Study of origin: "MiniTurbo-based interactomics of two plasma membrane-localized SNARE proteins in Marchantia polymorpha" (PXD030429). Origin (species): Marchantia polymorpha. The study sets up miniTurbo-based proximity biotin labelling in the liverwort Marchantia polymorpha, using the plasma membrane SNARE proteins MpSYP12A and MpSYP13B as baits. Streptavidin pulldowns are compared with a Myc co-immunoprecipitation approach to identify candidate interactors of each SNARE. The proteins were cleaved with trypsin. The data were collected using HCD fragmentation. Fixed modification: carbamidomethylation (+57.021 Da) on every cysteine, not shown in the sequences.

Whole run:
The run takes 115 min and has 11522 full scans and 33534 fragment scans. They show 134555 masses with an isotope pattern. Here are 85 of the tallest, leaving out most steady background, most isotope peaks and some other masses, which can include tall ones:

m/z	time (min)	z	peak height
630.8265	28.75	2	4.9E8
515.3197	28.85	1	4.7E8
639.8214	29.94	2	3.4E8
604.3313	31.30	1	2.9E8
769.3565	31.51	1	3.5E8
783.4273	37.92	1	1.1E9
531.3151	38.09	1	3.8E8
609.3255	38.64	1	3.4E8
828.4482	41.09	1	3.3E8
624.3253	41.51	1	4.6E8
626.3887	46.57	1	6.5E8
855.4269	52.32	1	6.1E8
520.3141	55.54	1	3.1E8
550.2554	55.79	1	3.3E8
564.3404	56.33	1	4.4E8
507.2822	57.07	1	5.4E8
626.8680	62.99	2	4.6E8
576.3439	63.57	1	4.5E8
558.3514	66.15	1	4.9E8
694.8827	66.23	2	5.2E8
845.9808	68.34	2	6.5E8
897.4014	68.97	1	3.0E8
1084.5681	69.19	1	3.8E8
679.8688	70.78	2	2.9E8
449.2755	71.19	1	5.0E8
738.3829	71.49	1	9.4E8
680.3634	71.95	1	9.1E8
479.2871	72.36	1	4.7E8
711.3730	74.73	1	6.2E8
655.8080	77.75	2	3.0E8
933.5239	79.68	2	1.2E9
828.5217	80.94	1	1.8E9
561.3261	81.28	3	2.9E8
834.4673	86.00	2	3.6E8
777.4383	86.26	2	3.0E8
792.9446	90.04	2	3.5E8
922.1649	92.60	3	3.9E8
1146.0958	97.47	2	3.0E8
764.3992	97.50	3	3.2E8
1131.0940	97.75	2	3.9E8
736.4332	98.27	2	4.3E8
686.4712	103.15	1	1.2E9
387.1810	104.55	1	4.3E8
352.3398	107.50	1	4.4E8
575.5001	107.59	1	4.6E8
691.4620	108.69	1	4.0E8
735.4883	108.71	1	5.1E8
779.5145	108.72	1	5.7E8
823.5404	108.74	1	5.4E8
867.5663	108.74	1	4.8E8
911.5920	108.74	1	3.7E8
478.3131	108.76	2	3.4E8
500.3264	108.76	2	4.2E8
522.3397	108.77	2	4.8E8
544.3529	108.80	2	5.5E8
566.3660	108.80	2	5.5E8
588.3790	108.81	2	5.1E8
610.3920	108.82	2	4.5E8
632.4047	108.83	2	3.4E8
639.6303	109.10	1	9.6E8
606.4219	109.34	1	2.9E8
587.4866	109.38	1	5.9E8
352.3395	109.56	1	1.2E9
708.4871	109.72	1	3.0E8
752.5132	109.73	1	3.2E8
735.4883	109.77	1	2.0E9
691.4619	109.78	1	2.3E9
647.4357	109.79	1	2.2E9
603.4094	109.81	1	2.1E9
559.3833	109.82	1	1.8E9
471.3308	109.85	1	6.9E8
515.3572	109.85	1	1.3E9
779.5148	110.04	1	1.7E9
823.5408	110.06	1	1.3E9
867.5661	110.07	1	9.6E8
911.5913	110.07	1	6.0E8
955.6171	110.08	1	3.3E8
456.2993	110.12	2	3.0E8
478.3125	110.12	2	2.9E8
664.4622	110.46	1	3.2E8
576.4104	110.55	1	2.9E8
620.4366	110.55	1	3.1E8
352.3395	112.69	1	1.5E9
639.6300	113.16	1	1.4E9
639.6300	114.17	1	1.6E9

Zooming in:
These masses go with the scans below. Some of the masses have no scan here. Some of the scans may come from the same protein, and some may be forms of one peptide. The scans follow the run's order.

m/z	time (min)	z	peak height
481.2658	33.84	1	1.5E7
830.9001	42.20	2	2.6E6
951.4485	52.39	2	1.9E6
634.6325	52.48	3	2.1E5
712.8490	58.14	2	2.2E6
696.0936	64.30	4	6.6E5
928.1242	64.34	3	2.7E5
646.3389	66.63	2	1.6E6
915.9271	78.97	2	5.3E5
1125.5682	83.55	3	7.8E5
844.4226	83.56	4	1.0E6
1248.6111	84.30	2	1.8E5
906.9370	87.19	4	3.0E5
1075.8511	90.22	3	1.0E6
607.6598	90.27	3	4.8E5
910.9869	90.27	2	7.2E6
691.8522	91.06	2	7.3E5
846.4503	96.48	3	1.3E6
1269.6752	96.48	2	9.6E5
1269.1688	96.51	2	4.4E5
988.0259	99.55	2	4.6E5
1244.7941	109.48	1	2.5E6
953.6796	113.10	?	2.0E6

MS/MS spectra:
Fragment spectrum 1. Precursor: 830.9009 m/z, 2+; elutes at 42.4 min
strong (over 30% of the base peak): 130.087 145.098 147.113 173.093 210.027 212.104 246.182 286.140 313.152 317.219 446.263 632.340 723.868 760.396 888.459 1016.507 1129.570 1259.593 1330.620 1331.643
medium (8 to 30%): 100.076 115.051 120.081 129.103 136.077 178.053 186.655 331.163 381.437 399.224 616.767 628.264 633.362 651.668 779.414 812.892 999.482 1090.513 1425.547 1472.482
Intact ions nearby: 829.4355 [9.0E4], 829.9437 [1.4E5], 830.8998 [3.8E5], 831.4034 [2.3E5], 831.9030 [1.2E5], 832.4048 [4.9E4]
Peak identities: y1 +K (147.113), y2 +V (246.182), y3 +A (317.219), y4 +E (446.263), y5 +W (632.340), y6 +Q (760.396), y7 +Q (888.459), y8 +Q (1016.507), y10 +DQ (1259.593), y11 +A (1330.620), b2 +AT (173.093), b4 +GT (331.163), y1-H2O (129.103), y1-NH3 (130.087), y8-NH3 (999.482), b3-H2O (212.104), b4-H2O (313.152), b7-NH3 (628.264), a2 (145.098)
Assignment: ATGTADQQQQWEAVK (confident, 99%)

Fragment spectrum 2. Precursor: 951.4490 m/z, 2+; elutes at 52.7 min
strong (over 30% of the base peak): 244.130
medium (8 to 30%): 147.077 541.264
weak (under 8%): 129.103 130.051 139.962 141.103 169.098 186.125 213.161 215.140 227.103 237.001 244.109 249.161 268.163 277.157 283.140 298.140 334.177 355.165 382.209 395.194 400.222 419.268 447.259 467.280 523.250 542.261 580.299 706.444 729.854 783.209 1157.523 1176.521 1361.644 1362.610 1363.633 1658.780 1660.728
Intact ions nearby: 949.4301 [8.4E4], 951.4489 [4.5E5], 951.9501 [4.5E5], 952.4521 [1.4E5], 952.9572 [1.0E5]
Peak identities: y1 +Q (147.077), y2 +P (244.130), y5 +PAE (541.264), b2 +GK (186.125), b14 (1361.644), b15 2+ +P (729.854), b17 +AE (1658.780), y1-NH3 (130.051), y2-NH3 (227.103), y3-H2O (355.165), y5-H2O (523.250), b2-NH3 (169.098), internal EPA (298.140), internal PAEP (395.194)
Assignment: GKPAFSGELNSSGEPAEPQ (probable, 90%)

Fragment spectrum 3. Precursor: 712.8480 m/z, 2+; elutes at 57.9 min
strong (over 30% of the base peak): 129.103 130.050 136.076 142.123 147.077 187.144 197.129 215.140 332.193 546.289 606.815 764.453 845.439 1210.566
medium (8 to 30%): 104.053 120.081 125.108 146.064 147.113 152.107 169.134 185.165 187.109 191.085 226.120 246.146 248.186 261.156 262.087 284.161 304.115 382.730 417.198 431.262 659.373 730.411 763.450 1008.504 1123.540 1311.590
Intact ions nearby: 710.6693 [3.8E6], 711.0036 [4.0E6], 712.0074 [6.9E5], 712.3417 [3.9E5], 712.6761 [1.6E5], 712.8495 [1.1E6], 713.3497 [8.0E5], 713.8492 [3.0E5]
Peak identities: y1 +K (147.113), y2 +N (261.156), y3 +A (332.193), y4 +V (431.262), y5 +D (546.289), y6 +L (659.373), y7 +A (730.411), y8 +D (845.439), y9 +Y (1008.504), y11 +SD (1210.566), b2 +LT (215.140), b4 +SD (417.198), y1-H2O (129.103), b2-H2O (197.129), b3-H2O (284.161), a2 (187.144), internal TSD (304.115), imm. Y (136.076)
Assignment: LTSDYDALDVANK (confident, 99%)

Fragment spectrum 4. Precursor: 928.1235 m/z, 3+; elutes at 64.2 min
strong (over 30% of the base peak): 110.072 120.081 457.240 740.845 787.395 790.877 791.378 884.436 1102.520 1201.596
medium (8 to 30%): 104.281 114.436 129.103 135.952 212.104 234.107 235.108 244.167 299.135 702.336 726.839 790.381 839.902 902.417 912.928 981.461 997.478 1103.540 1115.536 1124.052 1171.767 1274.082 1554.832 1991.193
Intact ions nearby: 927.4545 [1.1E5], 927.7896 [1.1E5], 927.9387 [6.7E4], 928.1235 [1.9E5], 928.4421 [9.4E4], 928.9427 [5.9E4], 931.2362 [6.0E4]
Peak identities: y2 +PK (244.167), y8 (787.395), y9 +D (902.417), y11 +TV (1102.520), y12 +V (1201.596), y18 2+ (912.928), y19 2+ +H (981.461), y22 2+ +SVV (1124.052), b2 +FS (235.108), b14 2+ (740.845), b15 2+ +V (790.381), b16 2+ +V (839.902), b19 2+ +TVD (997.478), y1-H2O (129.103), y22-NH3 2+ (1115.536), b7-H2O (702.336), internal NSP (299.135), imm. H (110.072), imm. F (120.081), b15 2+ M+1 (790.877), b15 2+ M+2 (791.378)
Assignment: FSGELSVVHSDGQHVVTVDPSTGNSPK picked at isotope +2 (probable, 90%)

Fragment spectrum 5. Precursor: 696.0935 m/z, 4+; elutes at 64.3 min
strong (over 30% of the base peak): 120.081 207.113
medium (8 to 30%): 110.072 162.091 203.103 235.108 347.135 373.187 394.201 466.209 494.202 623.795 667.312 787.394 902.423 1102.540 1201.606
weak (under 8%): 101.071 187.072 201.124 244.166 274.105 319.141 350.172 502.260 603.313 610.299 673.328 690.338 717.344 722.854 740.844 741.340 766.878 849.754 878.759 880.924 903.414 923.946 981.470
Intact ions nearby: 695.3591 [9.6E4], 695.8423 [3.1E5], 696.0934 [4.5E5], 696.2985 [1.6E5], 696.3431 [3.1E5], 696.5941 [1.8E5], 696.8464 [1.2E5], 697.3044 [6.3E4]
Peak identities: y2 +PK (244.166), y5 +GNS (502.260), y6 +T (603.313), y7 +S (690.338), y8 +P (787.394), y8 2+ (394.201), y9 +D (902.423), y11 +TV (1102.540), y12 +V (1201.606), y19 2+ (981.470), b2 +FS (235.108), b14 2+ (740.844), b26 3+ (878.759), a2 (207.113), internal GE (187.072), internal LS (201.124), internal SGE (274.105), imm. Q (101.071), imm. H (110.072), imm. F (120.081), b14 2+ M+1 (741.340)
Assignment: FSGELSVVHSDGQHVVTVDPSTGNSPK picked at isotope +1 (probable, 90%)

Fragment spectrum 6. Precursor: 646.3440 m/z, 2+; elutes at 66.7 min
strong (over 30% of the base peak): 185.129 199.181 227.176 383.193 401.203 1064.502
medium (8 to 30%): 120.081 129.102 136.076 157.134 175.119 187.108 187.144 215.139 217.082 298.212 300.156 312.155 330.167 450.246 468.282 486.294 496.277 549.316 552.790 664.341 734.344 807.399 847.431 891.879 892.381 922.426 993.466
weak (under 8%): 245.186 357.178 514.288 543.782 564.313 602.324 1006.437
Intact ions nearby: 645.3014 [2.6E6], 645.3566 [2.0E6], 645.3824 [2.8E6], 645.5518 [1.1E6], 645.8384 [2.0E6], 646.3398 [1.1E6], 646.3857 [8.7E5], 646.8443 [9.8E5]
Peak identities: y1 +R (175.119), y4 +LFE (564.313), y6 +NE (807.399), y7 +D (922.426), y8 +A (993.466), y9 +A (1064.502), b2 +II (227.176), b3 +A (298.212), a2 (199.181), internal NEL (357.178), imm. F (120.081)
Assignment: IIAADNELFER picked at isotope +1 (probable, 90%)

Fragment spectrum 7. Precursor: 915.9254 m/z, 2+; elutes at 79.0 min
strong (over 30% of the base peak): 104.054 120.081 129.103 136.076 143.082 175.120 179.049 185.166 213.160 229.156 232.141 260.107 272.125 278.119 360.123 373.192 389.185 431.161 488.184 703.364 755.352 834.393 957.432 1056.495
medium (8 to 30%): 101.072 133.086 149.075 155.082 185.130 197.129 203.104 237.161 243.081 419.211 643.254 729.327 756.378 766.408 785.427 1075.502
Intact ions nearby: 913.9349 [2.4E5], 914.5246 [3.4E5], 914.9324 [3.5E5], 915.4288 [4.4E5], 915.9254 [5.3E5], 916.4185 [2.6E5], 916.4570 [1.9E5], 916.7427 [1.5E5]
Peak identities: y1 +R (175.120), y2 +G (232.141), y12 2+ (729.327), b2 +MQ (260.107), b3 +I (373.192), b2-NH3 (243.081), imm. Q (101.072), imm. M (104.054), imm. F (120.081)
Assignment: MQIFFDLCDKNADGR picked at isotope +1 (possible, 45%)

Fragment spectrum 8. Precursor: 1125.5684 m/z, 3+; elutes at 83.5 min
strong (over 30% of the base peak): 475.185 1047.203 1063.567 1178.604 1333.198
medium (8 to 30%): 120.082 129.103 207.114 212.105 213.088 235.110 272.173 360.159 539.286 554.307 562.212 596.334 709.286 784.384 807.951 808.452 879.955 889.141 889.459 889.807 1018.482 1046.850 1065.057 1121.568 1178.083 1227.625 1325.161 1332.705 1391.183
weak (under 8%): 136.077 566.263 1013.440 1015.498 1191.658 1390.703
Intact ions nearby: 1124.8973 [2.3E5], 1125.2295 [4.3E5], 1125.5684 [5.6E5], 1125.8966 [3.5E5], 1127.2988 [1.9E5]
Peak identities: y2 +PR (272.173), y5 +PAN (554.307), y10 (1063.567), y11 +K (1191.658), y11 2+ (596.334), y15 2+ (808.452), y21 2+ (1121.568), y22 2+ +N (1178.604), y25 2+ +PLV (1333.198), y26 2+ +D (1390.703), b2 +FS (235.110), b6 (709.286), b9 +PLV (1018.482), a2 (207.114), internal PN (212.105), internal PD (213.088), internal PDF (360.159), internal PDFD (475.185), internal PLVND (539.286), imm. F (120.082)
Assignment: FSPDFDPLVNDPNGNEPN[+0.9840]IVKPANLNPANPR picked at isotope +1 (unlikely, 35%); FSPDFDPLVNDPN[+0.9840]GNEPNIVKPANLNPANPR picked at isotope +1 (unlikely, 30%); FSPDFDPLVNDPNGNEPNIVKPANLNPANPR picked at isotope +2 (unlikely, 10%); FSPDFDPLVNDPNGN[+0.9840]EPNIVKPANLNPANPR picked at isotope +1 (unlikely, 10%)

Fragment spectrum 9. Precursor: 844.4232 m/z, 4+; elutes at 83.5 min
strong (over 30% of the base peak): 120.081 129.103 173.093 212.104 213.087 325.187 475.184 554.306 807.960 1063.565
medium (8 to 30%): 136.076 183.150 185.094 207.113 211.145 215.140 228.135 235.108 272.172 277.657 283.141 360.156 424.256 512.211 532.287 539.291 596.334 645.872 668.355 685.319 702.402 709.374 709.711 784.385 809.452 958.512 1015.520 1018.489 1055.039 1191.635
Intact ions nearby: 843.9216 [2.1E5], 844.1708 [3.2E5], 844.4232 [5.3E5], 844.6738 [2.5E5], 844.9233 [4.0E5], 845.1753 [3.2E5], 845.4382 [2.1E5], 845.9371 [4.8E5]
Peak identities: y2 +PR (272.172), y5 +PAN (554.306), y5 2+ (277.657), y6 +N (668.355), y10 (1063.565), y10 2+ (532.287), y11 2+ +K (596.334), y12 2+ +V (645.872), y15 2+ +PNI (807.960), y20 3+ (709.374), b2 +FS (235.108), b9 (1018.489), y20-NH3 2+ (1055.039), a2 (207.113), internal PL-CO (183.150), internal SP (185.094), internal PL (211.145), internal PN (212.104), internal PD (213.087), internal NI (228.135), internal PAN (283.141), internal PNI (325.187), internal PDF (360.156), internal PLVN (424.256), internal PDFD (475.184), internal PNGNE (512.211), internal PDFDPL (685.319), imm. F (120.081), y20 3+ M+1 (709.711)
Assignment: FSPDFDPLVNDPNGNEPNIVKPANLNPANPR picked at isotope +2 (possible, 55%); FSPDFDPLVNDPNGN[+0.9840]EPNIVKPANLNPANPR picked at isotope +1 (unlikely, 20%); FSPDFDPLVNDPN[+0.9840]GNEPNIVKPANLNPANPR picked at isotope +1 (unlikely, 15%)

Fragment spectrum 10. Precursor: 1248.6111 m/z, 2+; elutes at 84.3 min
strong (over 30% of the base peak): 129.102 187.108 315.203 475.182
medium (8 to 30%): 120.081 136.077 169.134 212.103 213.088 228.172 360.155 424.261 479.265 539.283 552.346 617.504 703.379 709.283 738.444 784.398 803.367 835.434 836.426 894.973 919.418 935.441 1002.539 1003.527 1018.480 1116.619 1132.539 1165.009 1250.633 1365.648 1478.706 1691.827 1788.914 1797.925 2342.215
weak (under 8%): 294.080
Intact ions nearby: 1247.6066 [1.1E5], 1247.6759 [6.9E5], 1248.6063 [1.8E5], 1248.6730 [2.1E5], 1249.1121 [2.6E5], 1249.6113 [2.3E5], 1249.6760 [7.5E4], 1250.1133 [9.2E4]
Peak identities: y2 +PA (187.108), y3 +K (315.203), y7 (738.444), y14 (1478.706), b6 (709.283), b8 +PL (919.418), b9 +V (1018.480), b10 +N (1132.539), internal PDF (360.155), internal PDFD (475.182), internal PLVND (539.283), internal PNIVK (552.346), imm. F (120.081)
Assignment: FSPDFDPLVNDPNGNEPNIVKPA (probable, 90%)

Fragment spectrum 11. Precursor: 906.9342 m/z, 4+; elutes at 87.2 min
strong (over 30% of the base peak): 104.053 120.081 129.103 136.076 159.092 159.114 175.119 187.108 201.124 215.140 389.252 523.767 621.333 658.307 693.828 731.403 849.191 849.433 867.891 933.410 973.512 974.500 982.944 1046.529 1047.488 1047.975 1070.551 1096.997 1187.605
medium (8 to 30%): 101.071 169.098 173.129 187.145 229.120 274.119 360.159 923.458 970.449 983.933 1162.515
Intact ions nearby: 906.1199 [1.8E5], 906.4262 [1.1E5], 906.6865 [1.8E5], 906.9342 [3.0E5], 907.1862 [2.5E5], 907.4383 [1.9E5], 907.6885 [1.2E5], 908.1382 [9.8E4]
Peak identities: y1 +R (175.119), y3 +TL (389.252), y6 +NEV (731.403), y8 +NQ (973.512), y10 +DV (1187.605), b15 2+ (867.891), b16 2+ +M (933.410), b17 2+ +V (982.944), b18 2+ +E (1047.488), b19 2+ +V (1096.997), b20 2+ +M (1162.515), internal MVE (360.159), imm. Q (101.071), imm. M (104.053)
Assignment: NERQNEHLLGDQGDQMVEVMLDVNQNEVTLR picked at isotope +1 (probable, 90%)

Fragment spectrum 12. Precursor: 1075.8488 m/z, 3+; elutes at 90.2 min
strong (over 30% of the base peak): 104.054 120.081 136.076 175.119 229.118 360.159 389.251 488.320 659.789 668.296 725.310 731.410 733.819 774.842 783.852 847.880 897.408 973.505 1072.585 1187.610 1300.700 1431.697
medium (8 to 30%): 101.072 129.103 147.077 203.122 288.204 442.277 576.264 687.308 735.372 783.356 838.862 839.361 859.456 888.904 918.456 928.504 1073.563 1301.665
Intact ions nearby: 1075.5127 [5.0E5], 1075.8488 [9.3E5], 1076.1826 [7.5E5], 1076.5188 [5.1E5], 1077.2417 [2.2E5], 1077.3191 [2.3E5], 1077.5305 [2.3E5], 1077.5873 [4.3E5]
Peak identities: y1 +R (175.119), y2 +L (288.204), y3 +T (389.251), y4 +V (488.320), y6 +NE (731.410), y7 +Q (859.456), y8 +N (973.505), y9 +V (1072.585), y10 +D (1187.610), y11 +L (1300.700), b6 (735.372), b12 2+ (668.296), b13 2+ +M (733.819), b14 2+ +V (783.356), b15 2+ +E (847.880), b16 2+ +V (897.408), b12-NH3 2+ (659.789), b13-NH3 2+ (725.310), b14-NH3 2+ (774.842), b15-H2O 2+ (838.862), b15-NH3 2+ (839.361), b16-NH3 2+ (888.904), a1 (101.072), internal VE (229.118), internal MVE (360.159), imm. M (104.054), b14 2+ M+1 (783.852)
Assignment: QNEHLLGDQGDQMVEVMLDVNQNEVTLR picked at isotope +1 (confident, 99%)

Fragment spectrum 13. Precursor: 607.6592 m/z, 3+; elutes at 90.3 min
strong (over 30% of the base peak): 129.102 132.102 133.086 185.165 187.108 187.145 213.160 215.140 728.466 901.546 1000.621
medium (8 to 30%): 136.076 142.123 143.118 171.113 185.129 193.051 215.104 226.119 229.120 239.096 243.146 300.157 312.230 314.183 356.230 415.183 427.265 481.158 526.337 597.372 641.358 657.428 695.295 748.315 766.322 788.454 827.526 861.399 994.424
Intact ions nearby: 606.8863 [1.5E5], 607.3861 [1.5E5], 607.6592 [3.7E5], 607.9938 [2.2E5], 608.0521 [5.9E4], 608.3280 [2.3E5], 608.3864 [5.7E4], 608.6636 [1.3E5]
Against scan 3, the neutral mass is about 396.27 Da heavier. Shared peaks include that scan's b2. Moved by the same mass: that scan's y2 to 657.428 (y6 here), y3 to 728.466 (y7 here), y4 to 827.526 (y8 here).
Peak identities: y1 +I (132.102), y6 (657.428), y7 +A (728.466), y8 +V (827.526), b2 +LT (215.140), b6 (695.295), b7 +A (766.322), b9 +LD (994.424), y7-NH3 2+ (356.230), b7-H2O (748.315), b8-H2O (861.399), a2 (187.145), internal DAL (300.157), internal ANK (314.183), internal DALD (415.183), internal ANKI (427.265), internal SDYD (481.158), imm. Y (136.076)
Assignment: LTSDYDALDVANKIGII (probable, 90%)

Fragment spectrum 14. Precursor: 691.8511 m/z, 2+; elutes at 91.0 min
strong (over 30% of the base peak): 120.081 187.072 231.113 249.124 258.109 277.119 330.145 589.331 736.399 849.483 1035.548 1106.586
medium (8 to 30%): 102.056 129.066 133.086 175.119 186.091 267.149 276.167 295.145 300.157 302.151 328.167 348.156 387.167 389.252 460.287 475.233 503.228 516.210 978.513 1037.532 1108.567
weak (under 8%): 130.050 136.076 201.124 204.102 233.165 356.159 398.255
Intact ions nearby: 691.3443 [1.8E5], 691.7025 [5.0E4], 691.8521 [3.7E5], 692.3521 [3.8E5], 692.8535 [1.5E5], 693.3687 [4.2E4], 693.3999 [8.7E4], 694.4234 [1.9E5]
Peak identities: y1 +R (175.119), y2 +T (276.167), y3 +L (389.252), y4 +A (460.287), y5 +E (589.331), y6 +F (736.399), y7 +L (849.483), y9 +GE (1035.548), y10 +A (1106.586), b2 +EF (277.119), b3 +A (348.156), b3-H2O (330.145), b4-H2O (387.167), b5-H2O (516.210), a1 (102.056), a2 (249.124), internal AG (129.066), internal GE (187.072), internal AGE (258.109), internal GEL (300.157), imm. F (120.081)
Assignment: EFAGELFEALTR (confident, 99%)

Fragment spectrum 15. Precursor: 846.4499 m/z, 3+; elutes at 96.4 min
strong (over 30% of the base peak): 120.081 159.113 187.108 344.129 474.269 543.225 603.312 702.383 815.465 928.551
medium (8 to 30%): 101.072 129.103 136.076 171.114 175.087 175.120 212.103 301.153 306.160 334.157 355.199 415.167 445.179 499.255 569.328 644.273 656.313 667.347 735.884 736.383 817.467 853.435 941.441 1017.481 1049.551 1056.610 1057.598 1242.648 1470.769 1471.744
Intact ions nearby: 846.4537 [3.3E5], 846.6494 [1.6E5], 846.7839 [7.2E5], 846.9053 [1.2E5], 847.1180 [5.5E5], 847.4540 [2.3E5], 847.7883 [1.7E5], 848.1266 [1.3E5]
Peak identities: y1 +R (175.120), y4 +GLE (474.269), y5 +E (603.312), y6 +V (702.383), y7 +L (815.465), y8 +I (928.551), y9 +Q (1056.610), y13 (1470.769), y13 2+ (735.884), b2 +SV (187.108), b3 +N (301.153), b5 +PT (499.255), b7 +PA (667.347), b9 +SV (853.435), a2 (159.113), internal GL (171.114), internal NP (212.103), internal PMD (344.129), internal PASV (355.199), internal PMDA (415.167), internal TPMD (445.179), internal PMDAQ (543.225), internal PASVIT (569.328), internal PMDAQI (656.313), imm. Q (101.072), y13 2+ M+1 (736.383)
Assignment: SVNPTPASVITPMDAQILVEGLER (confident, 99%)

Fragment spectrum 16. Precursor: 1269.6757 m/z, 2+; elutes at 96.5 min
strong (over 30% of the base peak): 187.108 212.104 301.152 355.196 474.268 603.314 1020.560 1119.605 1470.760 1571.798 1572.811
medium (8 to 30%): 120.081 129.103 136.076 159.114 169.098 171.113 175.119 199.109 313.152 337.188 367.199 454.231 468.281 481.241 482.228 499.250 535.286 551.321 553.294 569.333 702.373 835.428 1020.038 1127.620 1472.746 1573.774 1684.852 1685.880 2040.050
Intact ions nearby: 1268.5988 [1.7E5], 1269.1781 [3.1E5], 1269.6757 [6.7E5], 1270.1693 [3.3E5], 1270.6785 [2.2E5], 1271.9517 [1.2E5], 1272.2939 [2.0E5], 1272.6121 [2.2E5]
Peak identities: y1 +R (175.119), y4 +GLE (474.268), y5 +E (603.314), y6 +V (702.373), y10 (1127.620), y13 +PMD (1470.760), y14 +T (1571.798), y19 2+ (1020.038), b2 +SV (187.108), b3 +N (301.152), b5 +PT (499.250), b2-H2O (169.098), b5-H2O (481.241), b5-NH3 (482.228), b9-H2O (835.428), a2 (159.114), internal GL (171.113), internal PT (199.109), internal NP (212.104), internal NPT (313.152), internal PASV (355.196), internal PTPA (367.199), internal PTPAS (454.231), internal PASVI (468.281), internal PTPASV (553.294), y14 M+1 (1572.811)
Assignment: SVNPTPASVITPMDAQILVEGLER picked at isotope +1 (probable, 90%)

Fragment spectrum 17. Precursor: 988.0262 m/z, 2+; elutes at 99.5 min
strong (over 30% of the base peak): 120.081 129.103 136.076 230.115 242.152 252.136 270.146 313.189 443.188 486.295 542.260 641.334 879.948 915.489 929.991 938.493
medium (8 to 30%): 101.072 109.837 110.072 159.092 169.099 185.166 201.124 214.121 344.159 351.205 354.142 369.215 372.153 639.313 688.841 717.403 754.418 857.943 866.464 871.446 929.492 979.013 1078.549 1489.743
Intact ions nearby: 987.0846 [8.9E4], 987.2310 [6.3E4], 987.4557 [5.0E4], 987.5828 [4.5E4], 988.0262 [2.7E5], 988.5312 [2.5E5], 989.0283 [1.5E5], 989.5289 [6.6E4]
Peak identities: no ion series assigned
Assignment: none found

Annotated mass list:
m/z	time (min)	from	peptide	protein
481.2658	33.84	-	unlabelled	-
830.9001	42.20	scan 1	ATGTADQQQQWEAVK	Uncharacterized protein (A0A176W6C3)
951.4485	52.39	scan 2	GKPAFSGELNSSGEPAEPQ	Uncharacterized protein (A0A176W6C3)
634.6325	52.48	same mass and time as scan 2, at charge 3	GKPAFSGELNSSGEPAEPQ	Uncharacterized protein (A0A176W6C3)
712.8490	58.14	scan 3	LTSDYDALDVANK	Large ribosomal subunit protein uL23 N-terminal domain-containing protein (A0A176WA95)
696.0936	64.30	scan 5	FSGELSVVHSDGQHVVTVDPSTGNSPK picked at isotope +1	Uncharacterized protein (A0A176W6C3)
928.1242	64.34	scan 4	FSGELSVVHSDGQHVVTVDPSTGNSPK picked at isotope +2	Uncharacterized protein (A0A176W6C3)
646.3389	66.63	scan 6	IIAADNELFER picked at isotope +1	Uncharacterized protein (A0A176W6C3)
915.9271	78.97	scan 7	MQIFFDLCDKNADGR picked at isotope +1 (only a guess)	Uncharacterized protein (A0A176W6C3), if the peptide is right
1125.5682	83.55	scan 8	FSPDFDPLVNDPNGNEPN[+0.9840]IVKPANLNPANPR picked at isotope +1 (uncertain)	Uncharacterized protein (A0A176W6C3)
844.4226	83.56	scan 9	FSPDFDPLVNDPNGNEPNIVKPANLNPANPR picked at isotope +2 (uncertain)	Uncharacterized protein (A0A176W6C3)
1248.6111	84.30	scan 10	FSPDFDPLVNDPNGNEPNIVKPA	Uncharacterized protein (A0A176W6C3)
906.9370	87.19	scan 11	NERQNEHLLGDQGDQMVEVMLDVNQNEVTLR picked at isotope +1	Uncharacterized protein (A0A176W6C3)
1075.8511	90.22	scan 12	QNEHLLGDQGDQMVEVMLDVNQNEVTLR picked at isotope +1	Uncharacterized protein (A0A176W6C3)
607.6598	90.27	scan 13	LTSDYDALDVANKIGII	Large ribosomal subunit protein uL23 N-terminal domain-containing protein (A0A176WA95)
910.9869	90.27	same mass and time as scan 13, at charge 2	LTSDYDALDVANKIGII	Large ribosomal subunit protein uL23 N-terminal domain-containing protein (A0A176WA95)
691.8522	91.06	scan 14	EFAGELFEALTR	Uncharacterized protein (A0A176W6C3)
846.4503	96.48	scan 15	SVNPTPASVITPMDAQILVEGLER	Uncharacterized protein (A0A176W6C3)
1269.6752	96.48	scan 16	SVNPTPASVITPMDAQILVEGLER picked at isotope +1	Uncharacterized protein (A0A176W6C3)
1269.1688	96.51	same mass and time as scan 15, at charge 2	SVNPTPASVITPMDAQILVEGLER	Uncharacterized protein (A0A176W6C3)
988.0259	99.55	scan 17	unlabelled	-
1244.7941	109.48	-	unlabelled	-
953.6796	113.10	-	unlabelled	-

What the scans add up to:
- Scans 1, 2, 4, 5, 6, 8, 9, 10, 11, 12, 14, 15 and 16: 10 peptides of Uncharacterized protein (AXG93_4492s1540, A0A176W6C3). These scans cover residues 25-43, 54-80, 93-147, 187-217, 238-252, 281-292 and 543-553 of its 1023 residues. Scan 7 may belong here too.
- Scans 3 and 13: 2 peptides of Large ribosomal subunit protein uL23 N-terminal domain-containing protein (AXG93_773s1900, A0A176WA95). These scans cover residues 142-158 of its 158 residues.